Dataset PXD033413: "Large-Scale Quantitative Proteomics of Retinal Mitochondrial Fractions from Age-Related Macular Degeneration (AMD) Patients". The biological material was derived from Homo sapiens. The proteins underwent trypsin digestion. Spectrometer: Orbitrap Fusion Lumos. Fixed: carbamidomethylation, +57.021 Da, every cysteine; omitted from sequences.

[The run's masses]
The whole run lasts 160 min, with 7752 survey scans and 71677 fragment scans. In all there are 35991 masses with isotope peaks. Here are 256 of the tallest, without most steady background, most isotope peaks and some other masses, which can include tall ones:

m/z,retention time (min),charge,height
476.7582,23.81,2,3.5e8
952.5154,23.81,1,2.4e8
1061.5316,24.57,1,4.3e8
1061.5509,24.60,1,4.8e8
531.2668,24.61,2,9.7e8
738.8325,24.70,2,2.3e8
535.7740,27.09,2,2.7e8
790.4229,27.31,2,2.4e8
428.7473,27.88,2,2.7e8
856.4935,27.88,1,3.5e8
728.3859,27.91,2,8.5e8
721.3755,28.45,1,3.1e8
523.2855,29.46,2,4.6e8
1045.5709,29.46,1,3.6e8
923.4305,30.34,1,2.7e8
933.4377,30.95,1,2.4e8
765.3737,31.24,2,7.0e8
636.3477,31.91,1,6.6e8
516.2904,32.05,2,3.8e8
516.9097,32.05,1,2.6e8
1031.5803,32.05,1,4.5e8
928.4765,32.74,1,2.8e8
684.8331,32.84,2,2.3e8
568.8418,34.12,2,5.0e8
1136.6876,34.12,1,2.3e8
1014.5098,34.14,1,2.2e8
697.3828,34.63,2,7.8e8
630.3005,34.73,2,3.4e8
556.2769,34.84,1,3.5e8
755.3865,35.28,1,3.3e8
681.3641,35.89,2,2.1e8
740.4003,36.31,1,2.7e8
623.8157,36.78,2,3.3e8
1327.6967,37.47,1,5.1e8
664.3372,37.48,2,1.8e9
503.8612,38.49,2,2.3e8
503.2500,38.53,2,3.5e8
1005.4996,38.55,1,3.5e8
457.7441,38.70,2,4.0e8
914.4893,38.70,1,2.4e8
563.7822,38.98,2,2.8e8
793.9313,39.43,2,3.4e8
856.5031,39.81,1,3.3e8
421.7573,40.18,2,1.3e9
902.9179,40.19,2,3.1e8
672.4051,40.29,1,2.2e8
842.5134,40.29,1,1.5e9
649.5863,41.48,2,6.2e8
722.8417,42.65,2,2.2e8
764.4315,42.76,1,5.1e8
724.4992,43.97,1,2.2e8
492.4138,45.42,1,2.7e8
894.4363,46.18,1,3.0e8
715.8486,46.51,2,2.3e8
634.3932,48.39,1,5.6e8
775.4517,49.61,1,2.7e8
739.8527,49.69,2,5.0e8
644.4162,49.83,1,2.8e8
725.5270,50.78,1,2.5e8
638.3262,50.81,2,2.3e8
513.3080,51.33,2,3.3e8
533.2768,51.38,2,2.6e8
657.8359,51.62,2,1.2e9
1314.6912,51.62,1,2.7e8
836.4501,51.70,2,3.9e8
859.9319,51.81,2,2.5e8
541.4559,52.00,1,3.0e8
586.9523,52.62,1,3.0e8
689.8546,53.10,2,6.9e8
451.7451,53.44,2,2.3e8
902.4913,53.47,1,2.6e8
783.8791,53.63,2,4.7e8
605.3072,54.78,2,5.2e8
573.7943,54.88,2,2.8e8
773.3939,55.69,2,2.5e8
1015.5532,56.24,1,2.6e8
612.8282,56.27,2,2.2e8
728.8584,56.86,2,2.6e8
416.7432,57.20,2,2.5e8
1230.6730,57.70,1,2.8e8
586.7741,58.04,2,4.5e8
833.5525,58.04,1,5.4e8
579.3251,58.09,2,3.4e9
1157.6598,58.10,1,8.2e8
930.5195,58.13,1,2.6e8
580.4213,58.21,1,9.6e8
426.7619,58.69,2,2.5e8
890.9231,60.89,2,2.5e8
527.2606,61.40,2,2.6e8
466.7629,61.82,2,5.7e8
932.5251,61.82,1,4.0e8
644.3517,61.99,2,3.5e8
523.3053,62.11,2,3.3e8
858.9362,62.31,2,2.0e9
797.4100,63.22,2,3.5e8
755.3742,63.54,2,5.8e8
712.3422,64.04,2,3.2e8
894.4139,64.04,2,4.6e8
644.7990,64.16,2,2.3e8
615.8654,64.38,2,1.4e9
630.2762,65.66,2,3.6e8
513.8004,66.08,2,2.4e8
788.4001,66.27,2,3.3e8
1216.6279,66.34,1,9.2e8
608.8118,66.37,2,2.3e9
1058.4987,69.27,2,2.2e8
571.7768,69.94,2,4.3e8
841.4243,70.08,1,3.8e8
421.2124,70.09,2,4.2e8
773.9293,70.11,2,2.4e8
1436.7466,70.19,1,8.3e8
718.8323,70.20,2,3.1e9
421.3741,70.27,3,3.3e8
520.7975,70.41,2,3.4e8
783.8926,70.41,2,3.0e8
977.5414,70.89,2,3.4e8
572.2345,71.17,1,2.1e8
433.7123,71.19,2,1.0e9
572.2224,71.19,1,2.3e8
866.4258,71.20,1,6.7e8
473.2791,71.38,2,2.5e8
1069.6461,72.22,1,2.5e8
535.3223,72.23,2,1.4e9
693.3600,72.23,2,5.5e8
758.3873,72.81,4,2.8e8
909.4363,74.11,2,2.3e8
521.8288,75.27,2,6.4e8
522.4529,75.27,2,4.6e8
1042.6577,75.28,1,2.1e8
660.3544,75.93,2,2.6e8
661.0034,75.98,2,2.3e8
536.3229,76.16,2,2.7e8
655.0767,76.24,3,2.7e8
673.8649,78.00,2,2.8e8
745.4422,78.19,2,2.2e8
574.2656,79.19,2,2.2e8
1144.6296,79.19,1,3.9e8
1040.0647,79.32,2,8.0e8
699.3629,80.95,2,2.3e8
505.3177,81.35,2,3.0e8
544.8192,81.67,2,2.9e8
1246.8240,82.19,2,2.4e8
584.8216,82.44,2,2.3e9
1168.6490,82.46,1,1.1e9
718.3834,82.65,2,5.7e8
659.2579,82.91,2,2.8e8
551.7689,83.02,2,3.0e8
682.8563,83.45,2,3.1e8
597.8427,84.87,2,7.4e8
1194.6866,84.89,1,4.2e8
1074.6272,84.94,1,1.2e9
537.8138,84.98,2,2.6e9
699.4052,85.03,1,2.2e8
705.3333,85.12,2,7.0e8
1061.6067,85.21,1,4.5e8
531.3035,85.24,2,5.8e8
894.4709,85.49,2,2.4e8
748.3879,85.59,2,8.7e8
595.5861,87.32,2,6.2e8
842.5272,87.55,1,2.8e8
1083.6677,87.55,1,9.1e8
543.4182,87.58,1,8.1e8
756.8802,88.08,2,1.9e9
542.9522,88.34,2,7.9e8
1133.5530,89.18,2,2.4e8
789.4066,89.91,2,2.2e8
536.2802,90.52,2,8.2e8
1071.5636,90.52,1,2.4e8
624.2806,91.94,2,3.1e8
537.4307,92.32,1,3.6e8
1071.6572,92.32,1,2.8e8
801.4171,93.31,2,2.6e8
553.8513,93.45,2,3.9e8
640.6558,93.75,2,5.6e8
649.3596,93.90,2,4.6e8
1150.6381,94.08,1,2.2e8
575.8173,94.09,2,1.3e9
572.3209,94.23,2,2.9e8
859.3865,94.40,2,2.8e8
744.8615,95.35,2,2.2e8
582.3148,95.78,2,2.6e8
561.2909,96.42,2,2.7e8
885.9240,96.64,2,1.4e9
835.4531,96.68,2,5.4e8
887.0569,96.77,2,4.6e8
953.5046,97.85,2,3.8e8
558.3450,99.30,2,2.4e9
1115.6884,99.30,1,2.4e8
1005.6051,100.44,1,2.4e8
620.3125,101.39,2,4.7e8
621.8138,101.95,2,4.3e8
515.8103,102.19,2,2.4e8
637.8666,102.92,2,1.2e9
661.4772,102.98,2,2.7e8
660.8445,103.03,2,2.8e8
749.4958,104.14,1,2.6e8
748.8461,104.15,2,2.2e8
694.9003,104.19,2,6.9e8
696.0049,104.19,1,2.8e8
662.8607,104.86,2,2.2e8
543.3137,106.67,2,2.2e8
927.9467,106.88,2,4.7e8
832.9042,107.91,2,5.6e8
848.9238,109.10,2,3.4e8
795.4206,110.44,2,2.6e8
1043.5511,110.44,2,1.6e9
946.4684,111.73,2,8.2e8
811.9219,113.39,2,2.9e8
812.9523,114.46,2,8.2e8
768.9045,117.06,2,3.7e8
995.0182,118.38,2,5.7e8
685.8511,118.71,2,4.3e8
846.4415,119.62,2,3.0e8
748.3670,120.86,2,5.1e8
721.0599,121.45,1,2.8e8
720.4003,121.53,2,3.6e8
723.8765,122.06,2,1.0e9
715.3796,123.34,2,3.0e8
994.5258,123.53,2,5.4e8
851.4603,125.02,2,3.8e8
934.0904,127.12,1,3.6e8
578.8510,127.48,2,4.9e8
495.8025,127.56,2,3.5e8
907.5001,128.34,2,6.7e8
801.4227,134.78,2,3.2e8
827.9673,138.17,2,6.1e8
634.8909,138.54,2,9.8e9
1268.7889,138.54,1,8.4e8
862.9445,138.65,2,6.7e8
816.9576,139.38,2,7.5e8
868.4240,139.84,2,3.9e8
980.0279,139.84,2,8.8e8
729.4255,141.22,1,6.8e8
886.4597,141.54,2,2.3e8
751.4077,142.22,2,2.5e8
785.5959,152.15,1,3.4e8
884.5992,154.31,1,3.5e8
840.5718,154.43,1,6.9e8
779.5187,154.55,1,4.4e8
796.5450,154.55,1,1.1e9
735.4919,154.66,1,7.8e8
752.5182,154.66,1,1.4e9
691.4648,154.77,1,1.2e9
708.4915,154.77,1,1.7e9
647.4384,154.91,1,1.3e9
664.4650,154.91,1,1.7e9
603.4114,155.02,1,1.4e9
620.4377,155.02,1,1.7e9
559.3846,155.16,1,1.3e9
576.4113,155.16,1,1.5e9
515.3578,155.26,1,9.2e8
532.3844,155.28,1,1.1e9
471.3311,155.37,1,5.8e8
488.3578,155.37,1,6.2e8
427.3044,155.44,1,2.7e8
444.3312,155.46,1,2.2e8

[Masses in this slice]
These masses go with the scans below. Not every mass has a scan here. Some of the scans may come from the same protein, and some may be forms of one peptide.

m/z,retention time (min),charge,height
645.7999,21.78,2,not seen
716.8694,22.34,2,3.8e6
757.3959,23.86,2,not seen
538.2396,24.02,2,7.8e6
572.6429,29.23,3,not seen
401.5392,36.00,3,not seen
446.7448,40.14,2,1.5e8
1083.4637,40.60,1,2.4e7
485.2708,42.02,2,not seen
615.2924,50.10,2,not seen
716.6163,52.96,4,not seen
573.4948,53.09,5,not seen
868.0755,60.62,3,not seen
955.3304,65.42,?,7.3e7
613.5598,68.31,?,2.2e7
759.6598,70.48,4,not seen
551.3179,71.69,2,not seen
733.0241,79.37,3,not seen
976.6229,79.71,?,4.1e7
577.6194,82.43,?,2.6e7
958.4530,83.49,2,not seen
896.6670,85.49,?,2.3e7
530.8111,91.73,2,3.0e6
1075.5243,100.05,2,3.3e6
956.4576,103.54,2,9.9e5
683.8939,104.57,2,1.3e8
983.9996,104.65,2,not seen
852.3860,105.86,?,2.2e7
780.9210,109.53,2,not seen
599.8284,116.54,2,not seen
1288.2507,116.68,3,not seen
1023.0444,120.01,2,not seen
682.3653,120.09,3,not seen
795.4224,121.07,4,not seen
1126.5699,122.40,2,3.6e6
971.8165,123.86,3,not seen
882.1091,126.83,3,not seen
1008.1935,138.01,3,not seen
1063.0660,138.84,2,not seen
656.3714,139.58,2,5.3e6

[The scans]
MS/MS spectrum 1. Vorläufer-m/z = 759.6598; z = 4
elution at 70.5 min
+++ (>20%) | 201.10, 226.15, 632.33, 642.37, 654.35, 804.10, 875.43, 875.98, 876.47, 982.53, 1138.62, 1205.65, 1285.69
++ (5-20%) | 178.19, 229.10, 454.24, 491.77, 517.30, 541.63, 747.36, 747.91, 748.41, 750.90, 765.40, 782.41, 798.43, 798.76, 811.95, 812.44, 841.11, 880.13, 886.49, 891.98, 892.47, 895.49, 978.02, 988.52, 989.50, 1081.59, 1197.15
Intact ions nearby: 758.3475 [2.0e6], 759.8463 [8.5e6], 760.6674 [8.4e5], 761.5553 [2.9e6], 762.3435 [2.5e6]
Rank 1: TAPKPMPPRPPLPNQQFGVSLQHLQEK (0.99)
Explained peaks: {"201.10": "int(PM-CO)", "226.15": "int(PK)", "229.10": "int(PM)", "491.77": "y8^2", "517.30": "y4", "541.63": "b15^3", "642.37": "b12^2", "654.35": "y5", "747.91": "b14^2", "748.41": "b14^2 isotope", "765.40": "y6-NH3", "782.41": "y6", "804.10": "y21^3", "811.95": "b15^2", "812.44": "b15^2 isotope", "875.98": "b16^2", "880.13": "y23^3", "895.49": "y7", "978.02": "b18^2", "982.53": "y8", "1081.59": "y9", "1138.62": "y10", "1197.15": "y21-NH3^2", "1205.65": "y21^2", "1285.69": "y11"}

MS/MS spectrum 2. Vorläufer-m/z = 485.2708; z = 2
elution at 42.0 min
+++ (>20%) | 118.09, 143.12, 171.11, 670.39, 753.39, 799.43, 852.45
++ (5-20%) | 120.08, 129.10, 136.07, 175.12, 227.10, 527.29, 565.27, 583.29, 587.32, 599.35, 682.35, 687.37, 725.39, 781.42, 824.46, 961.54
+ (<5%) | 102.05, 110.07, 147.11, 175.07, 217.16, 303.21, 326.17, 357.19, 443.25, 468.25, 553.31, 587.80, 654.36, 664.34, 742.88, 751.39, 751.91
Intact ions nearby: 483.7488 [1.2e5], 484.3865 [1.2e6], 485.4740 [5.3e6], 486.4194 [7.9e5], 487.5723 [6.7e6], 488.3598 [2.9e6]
Rank 1: GLEARPEVV (0.99)
Explained peaks: {"102.05": "Imm-E", "118.09": "y1", "143.12": "a2", "171.11": "b2", "217.16": "y2", "227.10": "int(PE)", "326.17": "int(PEV)", "357.19": "int(EAR)", "443.25": "y4", "527.29": "b5", "599.35": "y5", "670.39": "y6", "725.39": "a7", "753.39": "b7", "781.42": "y7-H2O", "799.43": "y7", "824.46": "a8", "852.45": "b8"}

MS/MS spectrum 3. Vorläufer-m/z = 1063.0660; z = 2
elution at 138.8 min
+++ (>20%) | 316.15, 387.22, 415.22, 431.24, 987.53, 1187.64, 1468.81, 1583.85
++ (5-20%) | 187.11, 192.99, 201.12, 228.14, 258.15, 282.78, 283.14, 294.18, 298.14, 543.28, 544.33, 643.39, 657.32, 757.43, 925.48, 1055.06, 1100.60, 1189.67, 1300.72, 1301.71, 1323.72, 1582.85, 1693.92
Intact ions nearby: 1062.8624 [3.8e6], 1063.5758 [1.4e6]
Rank 1: LSDVQNPAISITENVLHFK (0.99)
Explained peaks: {"201.12": "b2", "228.14": "int(VQ)", "283.14": "int(NPA)", "294.18": "y2", "298.14": "b3-H2O", "316.15": "b3", "387.22": "a4", "415.22": "b4", "431.24": "y3", "543.28": "b5", "544.33": "y4", "643.39": "y5", "657.32": "b6", "757.43": "y6", "987.53": "y8", "1100.60": "y9", "1187.64": "y10", "1300.72": "y11", "1468.81": "y13", "1582.85": "y14", "1693.92": "y15-NH3"}

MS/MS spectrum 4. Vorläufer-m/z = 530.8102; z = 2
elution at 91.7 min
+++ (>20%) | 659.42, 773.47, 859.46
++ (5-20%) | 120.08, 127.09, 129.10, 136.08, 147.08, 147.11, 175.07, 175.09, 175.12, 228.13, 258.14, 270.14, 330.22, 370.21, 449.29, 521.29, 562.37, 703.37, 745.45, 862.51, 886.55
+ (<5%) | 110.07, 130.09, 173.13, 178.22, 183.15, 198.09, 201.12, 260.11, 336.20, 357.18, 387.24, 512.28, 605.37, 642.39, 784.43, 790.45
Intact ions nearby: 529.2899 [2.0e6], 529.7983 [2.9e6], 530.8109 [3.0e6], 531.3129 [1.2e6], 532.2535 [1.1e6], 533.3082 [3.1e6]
Rank 1: SSLNPILFR(me) (0.55)
Explained peaks: {"120.08": "Imm-F", "147.08": "a2", "173.13": "int(SL-CO)", "175.07": "b2", "201.12": "int(SL)", "228.13": "int(LN)", "270.14": "b3-H2O", "330.22": "y5^2", "336.20": "y2", "387.24": "y6^2", "449.29": "y3", "562.37": "y4", "659.42": "y5", "773.47": "y6", "886.55": "y7"}

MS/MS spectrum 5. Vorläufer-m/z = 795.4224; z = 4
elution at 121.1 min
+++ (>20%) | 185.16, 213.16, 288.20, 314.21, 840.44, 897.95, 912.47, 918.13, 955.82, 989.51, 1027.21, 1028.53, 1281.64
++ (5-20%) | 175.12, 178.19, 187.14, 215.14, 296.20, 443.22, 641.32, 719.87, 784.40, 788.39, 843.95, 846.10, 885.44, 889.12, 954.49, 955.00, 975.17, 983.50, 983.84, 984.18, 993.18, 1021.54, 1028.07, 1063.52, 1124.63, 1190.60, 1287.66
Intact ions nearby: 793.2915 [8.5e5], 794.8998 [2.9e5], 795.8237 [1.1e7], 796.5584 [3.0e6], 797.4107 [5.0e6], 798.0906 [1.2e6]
Rank 1: VLTLSERPLDFLDLERPPTTPQNEEIR (0.99)
Explained peaks: {"175.12": "y1", "185.16": "a2", "187.14": "int(LT-CO)", "213.16": "b2", "215.14": "int(LT)", "288.20": "y2", "296.20": "b3-H2O", "314.21": "b3", "443.22": "y7^2", "641.32": "y11^2", "788.39": "y6", "840.44": "y14^2", "846.10": "y21^3", "885.44": "y7", "889.12": "y22^3", "897.95": "y15^2", "918.13": "y23^3", "954.49": "y16^2", "955.82": "y24^3", "989.51": "y25^3", "1027.21": "y26^3", "1124.63": "b10", "1190.60": "y20^2", "1281.64": "y11"}

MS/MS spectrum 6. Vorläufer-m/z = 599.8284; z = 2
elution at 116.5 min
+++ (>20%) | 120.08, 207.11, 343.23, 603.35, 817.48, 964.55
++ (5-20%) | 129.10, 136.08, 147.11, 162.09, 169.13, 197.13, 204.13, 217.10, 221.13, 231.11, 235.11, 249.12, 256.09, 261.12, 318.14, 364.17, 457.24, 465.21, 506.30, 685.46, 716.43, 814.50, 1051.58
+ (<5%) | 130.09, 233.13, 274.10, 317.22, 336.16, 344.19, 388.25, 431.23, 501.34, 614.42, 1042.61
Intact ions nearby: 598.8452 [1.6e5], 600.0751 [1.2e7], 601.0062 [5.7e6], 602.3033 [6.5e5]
Rank 1: FSFTLPYPVK (0.99)
Explained peaks: {"120.08": "Imm-F", "129.10": "y1-H2O", "130.09": "y1-NH3", "136.08": "Imm-Y", "147.11": "y1", "169.13": "int(PV-CO)", "197.13": "int(PV)", "207.11": "a2", "217.10": "b2-H2O", "221.13": "int(FT-CO)", "231.11": "int(FT-H2O)", "233.13": "int(PY-CO)", "235.11": "b2", "249.12": "int(FT)", "261.12": "int(PY)", "318.14": "int(SFT-H2O)", "336.16": "int(SFT)", "343.23": "y3", "364.17": "b3-H2O", "457.24": "int(PYPV)", "465.21": "b4-H2O", "506.30": "y4", "603.35": "y5", "716.43": "y6", "817.48": "y7", "964.55": "y8", "1051.58": "y9"}

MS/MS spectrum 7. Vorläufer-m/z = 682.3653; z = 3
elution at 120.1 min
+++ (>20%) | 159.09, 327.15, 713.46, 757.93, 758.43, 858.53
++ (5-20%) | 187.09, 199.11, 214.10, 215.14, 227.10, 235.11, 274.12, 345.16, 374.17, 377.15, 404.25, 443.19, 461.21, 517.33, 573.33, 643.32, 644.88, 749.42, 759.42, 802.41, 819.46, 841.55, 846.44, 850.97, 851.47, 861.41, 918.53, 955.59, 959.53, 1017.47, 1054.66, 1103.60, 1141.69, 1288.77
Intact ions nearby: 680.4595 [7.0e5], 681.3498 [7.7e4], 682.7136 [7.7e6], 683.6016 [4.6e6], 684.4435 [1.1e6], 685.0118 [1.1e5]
Rank 1: ASWWPEFSVNKPVIGSLK (0.99)
Explained peaks: {"159.09": "Imm-W", "199.11": "int(PE-CO)", "227.10": "int(PE)", "235.11": "int(FS)", "274.12": "int(SW)", "327.15": "b3-H2O", "374.17": "int(PEF)", "404.25": "y4", "461.21": "int(PEFS)", "517.33": "y5", "644.88": "y12^2", "713.46": "y7", "749.42": "y14-NH3^2", "757.93": "y14^2", "758.43": "y14^2 isotope", "841.55": "y8", "850.97": "y15^2", "851.47": "y15^2 isotope", "955.59": "y9", "1054.66": "y10", "1141.69": "y11", "1288.77": "y12"}

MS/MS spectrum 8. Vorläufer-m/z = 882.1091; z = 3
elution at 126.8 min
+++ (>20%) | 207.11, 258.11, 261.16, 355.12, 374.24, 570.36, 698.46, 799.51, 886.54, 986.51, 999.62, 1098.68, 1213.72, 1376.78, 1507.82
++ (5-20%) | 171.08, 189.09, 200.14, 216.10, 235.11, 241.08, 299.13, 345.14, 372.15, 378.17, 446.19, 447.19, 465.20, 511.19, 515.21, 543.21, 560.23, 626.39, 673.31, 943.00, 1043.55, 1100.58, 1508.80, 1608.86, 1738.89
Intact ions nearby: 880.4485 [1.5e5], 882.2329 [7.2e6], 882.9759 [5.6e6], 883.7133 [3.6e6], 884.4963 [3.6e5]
Rank 1: TSQENISFETMYDVLSTKPVLNK (0.99)
Explained peaks: {"171.08": "b2-H2O", "189.09": "b2", "207.11": "int(SF-CO)", "216.10": "int(SQ)", "235.11": "int(SF)", "258.11": "int(QE)", "261.16": "y2", "299.13": "b3-H2O", "345.14": "int(SQE)", "372.15": "int(QEN)", "374.24": "y3", "378.17": "int(FET)", "446.19": "b4", "465.20": "int(SFET)", "511.19": "int(TMYD)", "543.21": "b5-NH3", "560.23": "b5", "570.36": "y5", "673.31": "b6", "698.46": "y6", "799.51": "y7", "886.54": "y8", "943.00": "y16^2", "986.51": "y17^2", "999.62": "y9", "1098.68": "y10", "1213.72": "y11", "1376.78": "y12", "1507.82": "y13", "1608.86": "y14"}

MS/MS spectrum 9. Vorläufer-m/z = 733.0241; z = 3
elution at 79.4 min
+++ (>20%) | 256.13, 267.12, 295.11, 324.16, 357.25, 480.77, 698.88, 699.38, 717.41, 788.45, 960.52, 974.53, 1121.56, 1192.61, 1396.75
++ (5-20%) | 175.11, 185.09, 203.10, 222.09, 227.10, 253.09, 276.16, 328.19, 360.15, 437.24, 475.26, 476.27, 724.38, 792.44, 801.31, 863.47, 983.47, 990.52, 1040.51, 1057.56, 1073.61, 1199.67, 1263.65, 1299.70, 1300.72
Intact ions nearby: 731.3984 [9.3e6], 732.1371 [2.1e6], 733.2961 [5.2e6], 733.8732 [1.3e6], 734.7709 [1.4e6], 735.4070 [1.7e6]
Rank 1: MYFTEEPPELPANSPHPLK (0.90)
Explained peaks: {"185.09": "int(SP)", "227.10": "int(EP)", "267.12": "a2", "295.11": "b2", "324.16": "int(EPP)", "357.25": "y3", "437.24": "int(PPEL)", "480.77": "y9^2", "698.88": "y13^2", "699.38": "y13^2 isotope", "792.44": "y7", "801.31": "b6", "863.47": "y8", "960.52": "y9", "1073.61": "y10", "1299.70": "y12", "1396.75": "y13"}

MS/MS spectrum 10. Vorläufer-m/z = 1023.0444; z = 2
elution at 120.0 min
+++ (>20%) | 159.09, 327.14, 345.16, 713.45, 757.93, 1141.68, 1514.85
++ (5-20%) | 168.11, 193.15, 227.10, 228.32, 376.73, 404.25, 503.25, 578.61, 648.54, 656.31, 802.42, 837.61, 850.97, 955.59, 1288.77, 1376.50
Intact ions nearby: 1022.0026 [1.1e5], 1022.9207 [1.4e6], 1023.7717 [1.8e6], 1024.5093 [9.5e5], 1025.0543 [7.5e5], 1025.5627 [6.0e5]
Same neutral mass as scan 7, at another charge and at about the same time. The peaks in common include scan 7's y4, y7, y9, y11, y12, y14^2 and y15^2.
Rank 1: ASWWPEFSVNKPVIGSLK (0.90)
Explained peaks: {"159.09": "Imm-W", "227.10": "int(PE)", "327.14": "b3-H2O", "345.16": "b3", "404.25": "y4", "713.45": "y7", "757.93": "y14^2", "850.97": "y15^2", "955.59": "y9", "1141.68": "y11", "1288.77": "y12", "1514.85": "y14"}

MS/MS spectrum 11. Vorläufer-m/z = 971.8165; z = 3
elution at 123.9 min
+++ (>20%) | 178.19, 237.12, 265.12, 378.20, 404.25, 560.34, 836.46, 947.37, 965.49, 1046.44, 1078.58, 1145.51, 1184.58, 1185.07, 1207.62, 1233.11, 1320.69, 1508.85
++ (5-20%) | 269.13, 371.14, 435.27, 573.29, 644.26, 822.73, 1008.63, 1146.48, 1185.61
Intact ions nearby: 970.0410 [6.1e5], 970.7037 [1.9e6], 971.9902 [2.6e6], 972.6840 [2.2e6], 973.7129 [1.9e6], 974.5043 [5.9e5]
Rank 1: TYIAPPGNYDTSDVVLELEFEGVKEK (0.90)
Explained peaks: {"237.12": "a2", "265.12": "b2", "269.13": "int(PGN)", "378.20": "b3", "404.25": "y3", "560.34": "y5", "644.26": "int(PPGNYD)", "836.46": "y7", "965.49": "y8", "1078.58": "y9", "1184.58": "y21^2", "1207.62": "y10", "1233.11": "y22^2", "1320.69": "y11"}

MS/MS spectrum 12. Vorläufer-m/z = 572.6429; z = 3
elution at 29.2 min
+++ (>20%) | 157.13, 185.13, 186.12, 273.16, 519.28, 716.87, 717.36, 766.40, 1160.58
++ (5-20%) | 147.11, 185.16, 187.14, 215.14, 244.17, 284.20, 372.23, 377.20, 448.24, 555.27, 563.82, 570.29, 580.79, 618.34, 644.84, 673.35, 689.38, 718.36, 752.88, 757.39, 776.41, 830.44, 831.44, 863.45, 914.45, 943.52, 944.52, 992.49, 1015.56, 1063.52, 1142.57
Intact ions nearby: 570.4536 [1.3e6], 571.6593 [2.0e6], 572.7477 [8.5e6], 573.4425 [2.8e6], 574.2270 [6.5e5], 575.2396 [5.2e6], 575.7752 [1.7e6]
Rank 1: ALVSGKPAESSAVAATEK (0.99)
Explained peaks: {"147.11": "y1", "157.13": "a2", "185.13": "b2", "186.12": "int(GK)", "273.16": "int(SGK)", "284.20": "b3", "372.23": "int(VSGK)", "377.20": "y3", "448.24": "y4", "519.28": "y5", "580.79": "y12^2", "618.34": "y6", "644.84": "y13^2", "673.35": "y14^2", "689.38": "y7", "716.87": "y15^2", "717.36": "y15^2 isotope", "757.39": "y16-H2O^2", "766.40": "y16^2", "776.41": "y8", "863.45": "y9", "992.49": "y10", "1063.52": "y11", "1142.57": "y12-H2O", "1160.58": "y12"}

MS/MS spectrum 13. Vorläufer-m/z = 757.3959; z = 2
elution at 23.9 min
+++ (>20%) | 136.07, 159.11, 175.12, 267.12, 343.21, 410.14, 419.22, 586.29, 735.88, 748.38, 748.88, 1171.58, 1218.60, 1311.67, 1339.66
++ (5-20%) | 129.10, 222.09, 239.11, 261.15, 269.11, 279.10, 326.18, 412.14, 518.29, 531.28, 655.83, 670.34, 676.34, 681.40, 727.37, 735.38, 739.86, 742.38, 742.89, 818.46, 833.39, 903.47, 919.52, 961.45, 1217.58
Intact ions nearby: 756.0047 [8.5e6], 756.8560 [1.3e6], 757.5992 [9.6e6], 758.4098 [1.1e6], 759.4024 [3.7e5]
Rank 1: SVRPLQHTQYER (0.99)
Explained peaks: {"136.07": "Imm-Y", "159.11": "a2", "175.12": "y1", "239.11": "int(HT)", "326.18": "b3-NH3", "343.21": "b3", "586.29": "y9^2", "655.83": "y10-NH3^2", "670.34": "b11^2", "681.40": "b6", "748.88": "parent-NH3^2", "818.46": "b7", "833.39": "y6", "919.52": "b8", "961.45": "y7", "1171.58": "y9", "1311.67": "a11", "1339.66": "b11"}

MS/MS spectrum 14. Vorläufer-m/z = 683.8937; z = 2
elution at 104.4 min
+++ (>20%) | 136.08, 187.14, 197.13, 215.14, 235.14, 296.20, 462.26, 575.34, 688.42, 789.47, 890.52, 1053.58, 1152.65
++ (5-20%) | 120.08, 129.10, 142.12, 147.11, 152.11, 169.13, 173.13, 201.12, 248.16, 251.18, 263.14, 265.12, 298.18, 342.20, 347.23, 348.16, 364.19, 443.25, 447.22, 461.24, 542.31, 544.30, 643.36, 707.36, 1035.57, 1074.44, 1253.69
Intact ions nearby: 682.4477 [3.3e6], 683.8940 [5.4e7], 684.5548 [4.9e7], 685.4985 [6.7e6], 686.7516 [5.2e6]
Rank 1: LTVYTTLIDVTK (0.99)
Explained peaks: {"129.10": "y1-H2O", "136.08": "Imm-Y", "147.11": "y1", "173.13": "int(TV-CO)", "187.14": "a2", "197.13": "b2-H2O", "201.12": "int(TV)", "215.14": "b2", "235.14": "int(VY-CO)", "248.16": "y2", "263.14": "int(VY)", "265.12": "int(YT)", "296.20": "b3-H2O", "342.20": "int(LID)", "347.23": "y3", "364.19": "int(TVY)", "443.25": "int(TLID)", "462.26": "y4", "575.34": "y5", "688.42": "y6", "789.47": "y7", "890.52": "y8", "1035.57": "y9-H2O", "1053.58": "y9", "1152.65": "y10", "1253.69": "y11"}

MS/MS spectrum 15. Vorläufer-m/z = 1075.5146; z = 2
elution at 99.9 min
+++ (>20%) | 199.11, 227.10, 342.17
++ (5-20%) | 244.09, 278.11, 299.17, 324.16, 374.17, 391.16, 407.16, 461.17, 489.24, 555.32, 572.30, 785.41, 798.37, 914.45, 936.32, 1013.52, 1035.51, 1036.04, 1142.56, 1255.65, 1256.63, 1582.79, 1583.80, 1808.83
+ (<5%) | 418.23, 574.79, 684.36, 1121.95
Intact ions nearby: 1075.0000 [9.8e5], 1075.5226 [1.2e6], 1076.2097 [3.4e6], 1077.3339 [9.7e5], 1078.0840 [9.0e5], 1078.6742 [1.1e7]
Rank 1: NALKQETEVELYNEFPEP (0.99)
Explained peaks: {"227.10": "y2-H2O", "244.09": "int(NE)", "278.11": "int(YN)", "299.17": "b3", "324.16": "y3-H2O", "342.17": "y3", "374.17": "int(EFP)", "391.16": "int(NEF)", "489.24": "y4", "555.32": "b5", "684.36": "b6", "785.41": "b7", "914.45": "b8", "1013.52": "b9", "1142.56": "b10", "1255.65": "b11"}

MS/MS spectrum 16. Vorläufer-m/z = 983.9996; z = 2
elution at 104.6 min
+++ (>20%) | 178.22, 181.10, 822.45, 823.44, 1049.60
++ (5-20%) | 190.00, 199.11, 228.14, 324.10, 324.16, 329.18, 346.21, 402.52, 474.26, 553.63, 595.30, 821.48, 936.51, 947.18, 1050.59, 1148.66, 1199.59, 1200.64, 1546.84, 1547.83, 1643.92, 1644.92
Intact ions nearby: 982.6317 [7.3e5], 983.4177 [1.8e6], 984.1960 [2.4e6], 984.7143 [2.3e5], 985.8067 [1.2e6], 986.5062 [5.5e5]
Rank 1: YCPPETAVLLGSYAVQAK (0.90)
Explained peaks: {"228.14": "int(VQ)", "324.10": "b2", "324.16": "int(PPE)", "329.18": "y3-NH3", "346.21": "y3", "595.30": "int(PPETAV)", "822.45": "y16^2", "823.44": "y8", "936.51": "y9", "1049.60": "y10", "1148.66": "y11", "1546.84": "y15", "1547.83": "y15 isotope", "1643.92": "y16", "1644.92": "y16 isotope"}

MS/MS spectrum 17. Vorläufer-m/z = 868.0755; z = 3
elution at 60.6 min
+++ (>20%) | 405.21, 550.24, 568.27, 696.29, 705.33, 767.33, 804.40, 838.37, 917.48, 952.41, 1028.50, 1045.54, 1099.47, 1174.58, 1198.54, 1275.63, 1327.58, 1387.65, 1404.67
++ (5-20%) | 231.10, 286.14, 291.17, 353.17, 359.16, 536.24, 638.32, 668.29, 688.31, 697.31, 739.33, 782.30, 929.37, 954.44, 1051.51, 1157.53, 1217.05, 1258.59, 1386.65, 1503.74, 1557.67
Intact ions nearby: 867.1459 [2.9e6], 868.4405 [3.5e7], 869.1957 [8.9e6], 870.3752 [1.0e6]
Rank 1: GIDSEGHAANFVETEQIVHYNGSK (0.99)
Explained peaks: {"231.10": "int(ET)", "286.14": "b3", "291.17": "y3", "353.17": "y6^2", "359.16": "int(TEQ)", "405.21": "y4", "550.24": "b11^2", "568.27": "y5", "638.32": "y11^2", "688.31": "y6-NH3", "696.29": "b7", "705.33": "y6", "739.33": "a8", "767.33": "b8", "804.40": "y7", "838.37": "b9", "917.48": "y8", "952.41": "b10", "1028.50": "y9-NH3", "1045.54": "y9", "1099.47": "b11", "1174.58": "y10", "1198.54": "b12", "1275.63": "y11", "1327.58": "b13", "1386.65": "y12-H2O", "1387.65": "y12-NH3", "1404.67": "y12", "1503.74": "y13", "1557.67": "b15"}

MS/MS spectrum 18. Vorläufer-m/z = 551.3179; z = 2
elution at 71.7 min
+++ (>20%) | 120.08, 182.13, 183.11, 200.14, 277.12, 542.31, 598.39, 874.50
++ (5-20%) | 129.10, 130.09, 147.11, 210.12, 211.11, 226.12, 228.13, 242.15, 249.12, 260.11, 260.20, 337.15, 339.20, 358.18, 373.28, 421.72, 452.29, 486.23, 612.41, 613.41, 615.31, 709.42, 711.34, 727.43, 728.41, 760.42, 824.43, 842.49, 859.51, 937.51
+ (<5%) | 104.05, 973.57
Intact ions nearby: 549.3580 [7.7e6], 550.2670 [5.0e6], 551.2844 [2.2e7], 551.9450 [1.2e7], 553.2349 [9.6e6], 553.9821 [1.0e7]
Rank 1: QVFEPQLLK (0.99)
Explained peaks: {"120.08": "Imm-F", "129.10": "y1-H2O", "130.09": "y1-NH3", "147.11": "y1", "200.14": "a2", "210.12": "b2-H2O", "211.11": "b2-NH3", "226.12": "int(PQ)", "228.13": "b2", "242.15": "int(QL)", "249.12": "int(FE-CO)", "260.20": "y2", "277.12": "int(FE)", "339.20": "int(PQL)", "358.18": "b3-NH3", "373.28": "y3", "452.29": "int(PQLL)", "486.23": "b4-H2O", "542.31": "parent-H2O^2", "598.39": "y5", "709.42": "y6-H2O", "711.34": "b6-H2O", "727.43": "y6", "824.43": "b7-H2O", "874.50": "y7", "937.51": "b8-H2O", "973.57": "y8"}

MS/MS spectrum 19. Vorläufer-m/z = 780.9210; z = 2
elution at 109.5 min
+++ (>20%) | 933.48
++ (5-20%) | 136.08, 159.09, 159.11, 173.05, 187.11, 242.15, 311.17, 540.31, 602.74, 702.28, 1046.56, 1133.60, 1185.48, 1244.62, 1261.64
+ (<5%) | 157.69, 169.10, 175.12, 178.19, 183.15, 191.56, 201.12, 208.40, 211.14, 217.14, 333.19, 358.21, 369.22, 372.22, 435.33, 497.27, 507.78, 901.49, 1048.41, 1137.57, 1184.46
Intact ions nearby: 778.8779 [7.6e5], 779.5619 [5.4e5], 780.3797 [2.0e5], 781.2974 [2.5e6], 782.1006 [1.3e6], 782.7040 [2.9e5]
Rank 1: SVIQSIPIFNETGR (0.99)
Explained peaks: {"159.11": "a2", "169.10": "b2-H2O", "175.12": "y1", "183.15": "int(IP-CO)", "187.11": "b2", "201.12": "int(SI)", "211.14": "int(IP)", "242.15": "int(IQ)", "333.19": "y3", "358.21": "int(PIF)", "497.27": "b5-H2O", "933.48": "y8", "1046.56": "y9", "1133.60": "y10", "1244.62": "y11-NH3", "1261.64": "y11"}

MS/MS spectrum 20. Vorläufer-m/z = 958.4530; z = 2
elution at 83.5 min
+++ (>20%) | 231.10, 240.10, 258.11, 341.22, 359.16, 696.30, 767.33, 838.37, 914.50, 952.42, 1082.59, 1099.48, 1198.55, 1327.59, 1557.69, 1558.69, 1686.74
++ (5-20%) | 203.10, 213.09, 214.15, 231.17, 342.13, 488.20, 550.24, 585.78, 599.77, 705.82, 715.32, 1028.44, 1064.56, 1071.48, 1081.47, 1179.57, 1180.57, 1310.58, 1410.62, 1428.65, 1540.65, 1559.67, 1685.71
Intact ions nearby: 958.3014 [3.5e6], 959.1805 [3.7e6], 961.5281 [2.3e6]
Relative to scan 17, the neutral mass is about 686.31 Da lighter. Shared peaks include that scan's b8, b9, b10, b11, b11^2, b12, b13 and b15. Shifted by that mass: that scan's y8 to 231.17 (y2 here).
Rank 1: GIDSEGHAANFVETEQIV (0.99)
Explained peaks: {"203.10": "int(ET-CO)", "213.09": "int(ET-H2O)", "231.10": "int(ET)", "231.17": "y2", "240.10": "int(EQ-H2O)", "258.11": "int(EQ)", "341.22": "y3-H2O", "359.16": "int(TEQ)", "488.20": "int(ETEQ)", "550.24": "b11^2", "599.77": "b12^2", "696.30": "b7", "705.82": "b14-H2O^2", "767.33": "b8", "838.37": "b9", "952.42": "b10", "1071.48": "a11", "1081.47": "b11-H2O", "1099.48": "b11", "1198.55": "b12", "1310.58": "b13-NH3", "1327.59": "b13", "1410.62": "b14-H2O", "1428.65": "b14", "1540.65": "b15-NH3", "1557.69": "b15", "1558.69": "b15 isotope", "1685.71": "b16"}

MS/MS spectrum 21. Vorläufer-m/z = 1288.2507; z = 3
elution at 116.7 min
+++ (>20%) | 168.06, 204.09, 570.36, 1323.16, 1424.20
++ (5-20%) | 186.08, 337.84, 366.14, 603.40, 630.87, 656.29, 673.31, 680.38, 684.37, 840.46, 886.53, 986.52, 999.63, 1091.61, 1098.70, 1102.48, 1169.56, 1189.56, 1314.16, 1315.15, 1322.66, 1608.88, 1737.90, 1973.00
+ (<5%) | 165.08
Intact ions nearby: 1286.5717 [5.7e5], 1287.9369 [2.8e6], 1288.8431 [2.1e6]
Rank 1: TSQEN(HexNAc2Hex5)ISFETMYDVLSTKPVLNK via the M+2 peak (0.90)
Explained peaks: {"168.06": "HexNAc-2H2O oxonium", "186.08": "HexNAc-H2O oxonium", "204.09": "HexNAc oxonium", "366.14": "HexHexNAc oxonium", "570.36": "y5", "656.29": "b6-NH3", "673.31": "b6", "680.38": "y12-NH3^2", "886.53": "y8", "986.52": "y17^2", "999.63": "y9", "1098.70": "y10", "1322.66": "Y0^2", "1323.16": "Y0^2 isotope", "1424.20": "Y1^2", "1608.88": "y14", "1737.90": "y15"}

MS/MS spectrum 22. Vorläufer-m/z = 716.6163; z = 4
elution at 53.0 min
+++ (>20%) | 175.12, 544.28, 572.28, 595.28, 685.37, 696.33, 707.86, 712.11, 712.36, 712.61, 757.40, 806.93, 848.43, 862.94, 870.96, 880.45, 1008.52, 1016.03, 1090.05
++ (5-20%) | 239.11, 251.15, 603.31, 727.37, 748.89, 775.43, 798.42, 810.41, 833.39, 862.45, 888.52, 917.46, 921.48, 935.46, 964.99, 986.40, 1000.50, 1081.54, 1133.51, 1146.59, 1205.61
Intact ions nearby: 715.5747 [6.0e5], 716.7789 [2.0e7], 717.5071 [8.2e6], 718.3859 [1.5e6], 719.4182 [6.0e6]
Rank 1: LGYTHLYSSTQVSVRPLQHTQYER (0.99)
Explained peaks: {"175.12": "y1", "239.11": "int(TH)", "251.15": "int(HL)", "572.28": "b5", "595.28": "y4", "685.37": "b6", "696.33": "y5", "712.11": "parent-H2O^4", "712.36": "parent-NH3^4", "712.61": "parent-NH3^4 isotope", "757.40": "y12^2", "798.42": "y13-NH3^2", "806.93": "y13^2", "810.41": "y20^3", "833.39": "y6", "848.43": "b7", "862.45": "y14-NH3^2", "870.96": "y14^2", "917.46": "y23^3", "921.48": "y15^2", "935.46": "b8", "964.99": "y16^2", "1008.52": "y17^2", "1016.03": "b18^2", "1081.54": "y18-NH3^2", "1090.05": "y18^2", "1146.59": "y19^2"}

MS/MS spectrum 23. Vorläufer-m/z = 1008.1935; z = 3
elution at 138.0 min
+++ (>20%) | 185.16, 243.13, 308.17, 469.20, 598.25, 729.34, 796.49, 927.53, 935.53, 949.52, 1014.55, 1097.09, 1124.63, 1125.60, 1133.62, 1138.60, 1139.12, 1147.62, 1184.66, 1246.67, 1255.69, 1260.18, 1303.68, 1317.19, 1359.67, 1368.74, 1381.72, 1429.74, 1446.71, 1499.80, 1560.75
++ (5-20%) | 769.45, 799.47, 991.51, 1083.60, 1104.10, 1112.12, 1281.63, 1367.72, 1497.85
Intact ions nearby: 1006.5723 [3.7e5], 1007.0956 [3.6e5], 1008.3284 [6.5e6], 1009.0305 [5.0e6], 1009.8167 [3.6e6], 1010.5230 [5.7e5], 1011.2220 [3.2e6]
Rank 1: VLTLSERPLDFLDLERPPTTPQNEEI (0.90)
Explained peaks: {"185.16": "a2", "243.13": "y2-H2O", "469.20": "int(PQNE)", "598.25": "int(PQNEE)", "729.34": "y6", "799.47": "b7", "949.52": "b16^2", "1097.09": "b19^2", "1124.63": "b10", "1138.60": "b20-H2O^2", "1139.12": "b20-NH3^2", "1147.62": "b20^2", "1260.18": "b22^2", "1281.63": "y11", "1317.19": "b23^2", "1381.72": "b24^2", "1499.80": "b13"}

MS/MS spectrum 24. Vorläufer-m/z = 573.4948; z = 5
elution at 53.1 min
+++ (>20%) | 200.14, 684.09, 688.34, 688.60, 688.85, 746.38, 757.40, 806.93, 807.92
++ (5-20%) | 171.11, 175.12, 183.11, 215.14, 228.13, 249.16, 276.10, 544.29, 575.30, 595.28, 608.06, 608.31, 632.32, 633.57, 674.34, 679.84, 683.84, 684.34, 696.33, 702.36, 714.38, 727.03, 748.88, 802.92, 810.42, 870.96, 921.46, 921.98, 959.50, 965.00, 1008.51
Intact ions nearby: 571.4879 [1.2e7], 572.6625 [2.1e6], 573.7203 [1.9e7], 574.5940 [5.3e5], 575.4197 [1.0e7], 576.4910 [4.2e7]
Same neutral mass as scan 22, at another charge and at about the same time. Shared peaks include scan 22's y4, y5, y12^2, y13^2, y14^2, y16^2, y17^2 and y20^3.
Rank 1: LGYTHLYSSTQVSVRPLQHTQYER (0.90)
Explained peaks: {"171.11": "b2", "175.12": "y1", "595.28": "y4", "696.33": "y5", "727.03": "y18^3", "748.88": "y12-NH3^2", "757.40": "y12^2", "806.93": "y13^2", "810.42": "y20^3", "870.96": "y14^2", "965.00": "y16^2", "1008.51": "y17^2"}

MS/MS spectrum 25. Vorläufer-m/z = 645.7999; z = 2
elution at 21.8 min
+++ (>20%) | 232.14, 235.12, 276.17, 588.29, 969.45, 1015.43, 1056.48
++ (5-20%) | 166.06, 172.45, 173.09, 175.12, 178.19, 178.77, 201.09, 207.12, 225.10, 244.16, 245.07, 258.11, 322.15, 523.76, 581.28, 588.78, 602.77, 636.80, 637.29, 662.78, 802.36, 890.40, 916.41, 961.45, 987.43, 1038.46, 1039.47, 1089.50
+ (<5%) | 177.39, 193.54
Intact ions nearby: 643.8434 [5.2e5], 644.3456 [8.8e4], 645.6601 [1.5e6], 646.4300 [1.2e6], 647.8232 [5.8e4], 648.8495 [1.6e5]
Rank 1: unassigned

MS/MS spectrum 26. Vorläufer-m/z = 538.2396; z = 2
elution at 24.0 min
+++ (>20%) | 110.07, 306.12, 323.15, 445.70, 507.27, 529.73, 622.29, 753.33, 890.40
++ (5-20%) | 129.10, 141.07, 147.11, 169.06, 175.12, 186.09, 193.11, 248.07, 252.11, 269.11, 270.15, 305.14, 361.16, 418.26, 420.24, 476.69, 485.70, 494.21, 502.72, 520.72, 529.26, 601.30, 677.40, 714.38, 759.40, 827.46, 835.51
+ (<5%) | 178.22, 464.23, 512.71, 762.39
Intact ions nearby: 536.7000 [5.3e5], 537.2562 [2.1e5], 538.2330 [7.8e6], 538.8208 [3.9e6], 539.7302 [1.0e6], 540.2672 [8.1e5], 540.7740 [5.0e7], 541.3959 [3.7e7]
Rank 1: ANHMDGFQR (0.99)
Explained peaks: {"110.07": "Imm-H", "169.06": "b2-NH3", "175.12": "y1", "186.09": "b2", "252.11": "int(NH)", "269.11": "int(HM)", "305.14": "b3-H2O", "306.12": "b3-NH3", "323.15": "b3", "445.70": "y7^2", "494.21": "y8-NH3^2", "502.72": "y8^2", "507.27": "y4", "529.73": "parent-NH3^2", "622.29": "y5", "753.33": "y6", "890.40": "y7"}

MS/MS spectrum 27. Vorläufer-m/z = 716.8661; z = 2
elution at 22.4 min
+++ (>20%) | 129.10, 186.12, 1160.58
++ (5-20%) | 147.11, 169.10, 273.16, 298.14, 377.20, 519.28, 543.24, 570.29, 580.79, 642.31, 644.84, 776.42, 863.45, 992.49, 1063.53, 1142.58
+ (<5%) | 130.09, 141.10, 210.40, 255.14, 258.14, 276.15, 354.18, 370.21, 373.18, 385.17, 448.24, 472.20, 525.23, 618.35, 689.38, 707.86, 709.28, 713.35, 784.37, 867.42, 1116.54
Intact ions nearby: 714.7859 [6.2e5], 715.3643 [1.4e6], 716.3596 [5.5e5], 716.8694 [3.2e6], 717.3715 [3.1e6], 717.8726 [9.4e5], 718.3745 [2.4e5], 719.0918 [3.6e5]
Against scan 12, this peptide measures about 283.19 Da lighter. Recurring here: scan 12's y7, y8, y9, y10, y11, y12, y12^2 and y13^2.
Rank 1: SGKPAESSAVAATEK (0.99)
Explained peaks: {"129.10": "y1-H2O", "130.09": "y1-NH3", "141.10": "int(PA-CO)", "147.11": "y1", "169.10": "int(PA)", "186.12": "int(GK)", "255.14": "b3-H2O", "258.14": "y2-H2O", "273.16": "b3", "276.15": "y2", "298.14": "int(PAE)", "370.21": "b4", "377.20": "y3", "385.17": "int(PAES)", "448.24": "y4", "472.20": "int(PAESS)", "519.28": "y5", "543.24": "int(PAESSA)", "570.29": "b6", "580.79": "y12^2", "618.35": "y6", "644.84": "y13^2", "689.38": "y7", "707.86": "parent-H2O^2", "776.42": "y8", "863.45": "y9", "992.49": "y10", "1063.53": "y11", "1142.58": "y12-H2O", "1160.58": "y12"}

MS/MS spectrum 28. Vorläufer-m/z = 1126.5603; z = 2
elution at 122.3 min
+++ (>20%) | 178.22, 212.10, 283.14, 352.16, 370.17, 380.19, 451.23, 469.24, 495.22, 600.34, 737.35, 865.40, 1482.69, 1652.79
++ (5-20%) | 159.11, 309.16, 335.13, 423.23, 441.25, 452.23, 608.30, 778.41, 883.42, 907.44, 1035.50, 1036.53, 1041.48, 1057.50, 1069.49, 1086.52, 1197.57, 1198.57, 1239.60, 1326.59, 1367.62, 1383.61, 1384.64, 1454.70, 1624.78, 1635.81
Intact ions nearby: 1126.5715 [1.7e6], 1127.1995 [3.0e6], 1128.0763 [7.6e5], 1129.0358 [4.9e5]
Rank 1: VAPPNADLEQGFQEGVPNASVI (0.60)
Explained peaks: {"600.34": "y6", "778.41": "b8", "1239.60": "b12", "1652.79": "b16"}

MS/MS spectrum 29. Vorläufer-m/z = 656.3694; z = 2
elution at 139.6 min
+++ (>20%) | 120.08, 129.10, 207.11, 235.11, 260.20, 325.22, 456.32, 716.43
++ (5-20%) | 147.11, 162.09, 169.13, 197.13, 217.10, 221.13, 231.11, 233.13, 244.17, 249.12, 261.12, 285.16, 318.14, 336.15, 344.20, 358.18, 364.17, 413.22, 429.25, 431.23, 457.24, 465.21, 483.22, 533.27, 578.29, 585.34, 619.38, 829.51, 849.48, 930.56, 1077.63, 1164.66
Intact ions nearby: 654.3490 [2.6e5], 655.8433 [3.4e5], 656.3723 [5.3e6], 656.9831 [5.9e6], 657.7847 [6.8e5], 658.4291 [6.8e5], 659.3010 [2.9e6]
Compared with scan 6, this peptide measures about 113.08 Da heavier. Shared peaks include scan 6's b2. Moved by the same mass: that scan's y1 to 260.20 (y2 here), y3 to 456.32 (y4 here), y4 to 619.38 (y5 here), y5 to 716.43 (y6 here), y6 to 829.51 (y7 here).
Rank 1: FSFTLPYPVKI (0.99)
Explained peaks: {"120.08": "Imm-F", "169.13": "int(PV-CO)", "197.13": "int(PV)", "207.11": "a2", "217.10": "b2-H2O", "221.13": "int(FT-CO)", "231.11": "int(FT-H2O)", "233.13": "int(PY-CO)", "235.11": "b2", "249.12": "int(FT)", "260.20": "y2", "261.12": "int(PY)", "318.14": "int(SFT-H2O)", "325.22": "int(PVK)", "336.15": "int(SFT)", "358.18": "int(PYP)", "364.17": "b3-H2O", "456.32": "y4", "457.24": "int(PYPV)", "465.21": "b4-H2O", "483.22": "b4", "578.29": "b5-H2O", "585.34": "int(PYPVK)", "619.38": "y5", "716.43": "y6", "829.51": "y7", "930.56": "y8", "1077.63": "y9", "1164.66": "y10"}

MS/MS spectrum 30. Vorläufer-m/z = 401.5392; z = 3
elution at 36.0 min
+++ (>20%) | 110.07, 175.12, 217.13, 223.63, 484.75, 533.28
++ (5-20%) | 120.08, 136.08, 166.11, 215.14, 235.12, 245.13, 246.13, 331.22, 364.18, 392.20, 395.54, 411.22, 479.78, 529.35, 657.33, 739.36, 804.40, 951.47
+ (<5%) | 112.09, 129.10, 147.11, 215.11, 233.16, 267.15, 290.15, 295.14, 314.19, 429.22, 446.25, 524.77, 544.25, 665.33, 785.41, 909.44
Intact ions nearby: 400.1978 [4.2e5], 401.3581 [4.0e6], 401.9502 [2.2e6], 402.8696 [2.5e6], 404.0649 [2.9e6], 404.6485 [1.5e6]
Rank 1: HPFFLDDRR (0.99)
Explained peaks: {"110.07": "Imm-H", "112.09": "Imm-R-NH3", "120.08": "Imm-F", "166.11": "y2^2", "175.12": "y1", "215.11": "y3-NH3^2", "217.13": "int(PF-CO)", "223.63": "y3^2", "235.12": "b2", "245.13": "int(PF)", "267.15": "int(FF-CO)", "295.14": "int(FF)", "314.19": "y2-NH3", "331.22": "y2", "364.18": "b3-H2O", "392.20": "int(PFF)", "395.54": "parent-H2O^3", "411.22": "y6^2", "429.22": "y3-NH3", "446.25": "y3", "484.75": "y7^2", "524.77": "y8-NH3^2", "533.28": "y8^2", "544.25": "y4-NH3", "657.33": "y5-NH3", "739.36": "b6-H2O", "804.40": "y6-NH3", "951.47": "y7-NH3"}

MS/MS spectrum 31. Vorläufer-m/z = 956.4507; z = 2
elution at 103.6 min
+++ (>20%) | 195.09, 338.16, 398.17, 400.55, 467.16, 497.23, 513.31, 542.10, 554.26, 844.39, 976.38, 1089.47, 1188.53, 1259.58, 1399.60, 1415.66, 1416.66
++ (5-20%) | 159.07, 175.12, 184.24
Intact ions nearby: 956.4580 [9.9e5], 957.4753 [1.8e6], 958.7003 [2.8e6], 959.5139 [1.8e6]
Rank 1: (pyro)-QASQVGVAVLGTWCHCR (0.99)
Explained peaks: {"175.12": "y1", "398.17": "b4", "497.23": "b5", "554.26": "b6", "976.38": "y7", "1089.47": "y8", "1188.53": "y9", "1259.58": "y10", "1415.66": "y12", "1416.66": "y12 isotope"}

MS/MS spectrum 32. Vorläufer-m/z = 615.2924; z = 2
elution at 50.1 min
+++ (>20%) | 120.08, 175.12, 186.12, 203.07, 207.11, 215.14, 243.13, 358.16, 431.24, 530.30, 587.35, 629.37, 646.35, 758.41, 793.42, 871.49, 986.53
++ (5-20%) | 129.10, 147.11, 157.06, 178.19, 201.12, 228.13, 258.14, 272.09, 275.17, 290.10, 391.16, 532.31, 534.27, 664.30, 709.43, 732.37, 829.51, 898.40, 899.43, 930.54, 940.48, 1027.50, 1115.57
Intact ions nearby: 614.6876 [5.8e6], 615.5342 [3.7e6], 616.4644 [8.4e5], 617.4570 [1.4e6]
Rank 1: SDSFFNSAVQK (0.99)
Explained peaks: {"120.08": "Imm-F", "129.10": "y1-H2O", "147.11": "y1", "203.07": "b2", "258.14": "y2-NH3", "272.09": "b3-H2O", "275.17": "y2", "290.10": "b3", "532.31": "y5", "646.35": "y6", "793.42": "y7", "940.48": "y8"}

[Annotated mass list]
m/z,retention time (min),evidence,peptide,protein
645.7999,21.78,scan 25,unassigned,-
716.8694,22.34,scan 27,SGKPAESSAVAATEK,NDUFA7
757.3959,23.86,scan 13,SVRPLQHTQYER,DDOST
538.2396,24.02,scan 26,ANHMDGFQR,SACM1L
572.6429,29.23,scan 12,ALVSGKPAESSAVAATEK,NDUFA7
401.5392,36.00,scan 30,HPFFLDDRR,ASAH1
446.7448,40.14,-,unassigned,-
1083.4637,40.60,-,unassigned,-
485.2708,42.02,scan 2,GLEARPEVV,CDH3
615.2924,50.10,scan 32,SDSFFNSAVQK,DDOST
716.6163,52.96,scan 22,LGYTHLYSSTQVSVRPLQHTQYER,DDOST
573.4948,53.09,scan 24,LGYTHLYSSTQVSVRPLQHTQYER,DDOST
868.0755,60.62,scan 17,GIDSEGHAANFVETEQIVHYNGSK,SACM1L
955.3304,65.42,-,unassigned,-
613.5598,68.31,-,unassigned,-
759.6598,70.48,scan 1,TAPKPMPPRPPLPNQQFGVSLQHLQEK,ARHGAP1
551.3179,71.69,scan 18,QVFEPQLLK,CYP7B1
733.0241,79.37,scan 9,MYFTEEPPELPANSPHPLK,CLCN4
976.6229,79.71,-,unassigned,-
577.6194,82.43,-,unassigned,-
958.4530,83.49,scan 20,GIDSEGHAANFVETEQIV,SACM1L
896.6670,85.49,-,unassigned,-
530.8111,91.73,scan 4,SSLNPILFR(me) (uncertain),"DDOST, if the peptide is right"
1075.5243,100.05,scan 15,NALKQETEVELYNEFPEP,RAB7A
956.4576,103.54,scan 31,(pyro)-QASQVGVAVLGTWCHCR,PIGQ (or a close relative)
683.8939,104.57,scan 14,LTVYTTLIDVTK,ASAH1
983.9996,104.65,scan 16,YCPPETAVLLGSYAVQAK,EZR
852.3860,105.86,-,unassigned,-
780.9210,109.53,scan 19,SVIQSIPIFNETGR,HACD3
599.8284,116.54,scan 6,FSFTLPYPVK,HACD3
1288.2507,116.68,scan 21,TSQEN(HexNAc2Hex5)ISFETMYDVLSTKPVLNK via the M+2 peak,ASAH1
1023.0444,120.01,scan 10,ASWWPEFSVNKPVIGSLK,ACOX3
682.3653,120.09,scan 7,ASWWPEFSVNKPVIGSLK,ACOX3
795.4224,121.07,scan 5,VLTLSERPLDFLDLERPPTTPQNEEIR,MFF
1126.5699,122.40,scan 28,VAPPNADLEQGFQEGVPNASVI (uncertain),"MFF, if the peptide is right"
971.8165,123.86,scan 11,TYIAPPGNYDTSDVVLELEFEGVKEK,ATP6V1A
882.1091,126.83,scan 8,TSQENISFETMYDVLSTKPVLNK,ASAH1
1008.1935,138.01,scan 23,VLTLSERPLDFLDLERPPTTPQNEEI,MFF
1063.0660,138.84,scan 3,LSDVQNPAISITENVLHFK,HACD3
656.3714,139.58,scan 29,FSFTLPYPVKI,HACD3

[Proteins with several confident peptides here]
- Scans 3, 6, 19 and 29: 4 peptides of Very-long-chain (3R)-3-hydroxyacyl-CoA dehydratase 3 (HACD3, Q9P035). These scans cover residues 25-43 and 296-320 of its 362 residues.
- Scans 5 and 23: 2 peptides of Mitochondrial fission factor (MFF, Q9GZY8). These scans cover residues 119-145 of its 342 residues. Scan 28 may belong here too.
- Scans 8, 14, 21 and 30: 3 peptides of Acid ceramidase (ASAH1, Q13510). These scans cover residues 326-334 and 344-378 of its 395 residues.
- Scans 12 and 27: 2 peptides of NADH dehydrogenase [ubiquinone] 1 alpha subcomplex subunit 7 (NDUFA7, O95182). These scans cover residues 75-92 of its 113 residues.
- Scans 13, 22, 24 and 32: 3 peptides of Dolichyl-diphosphooligosaccharide--protein glycosyltransferase 48 kDa subunit (DDOST, P39656). These scans cover residues 265-275 and 397-420 of its 456 residues. Scan 4 may belong here too.
- Scans 17, 20 and 26: 3 peptides of Phosphatidylinositol-3-phosphatase SAC1 (SACM1L, Q9NTJ5). These scans cover residues 227-250 and 282-290 of its 587 residues.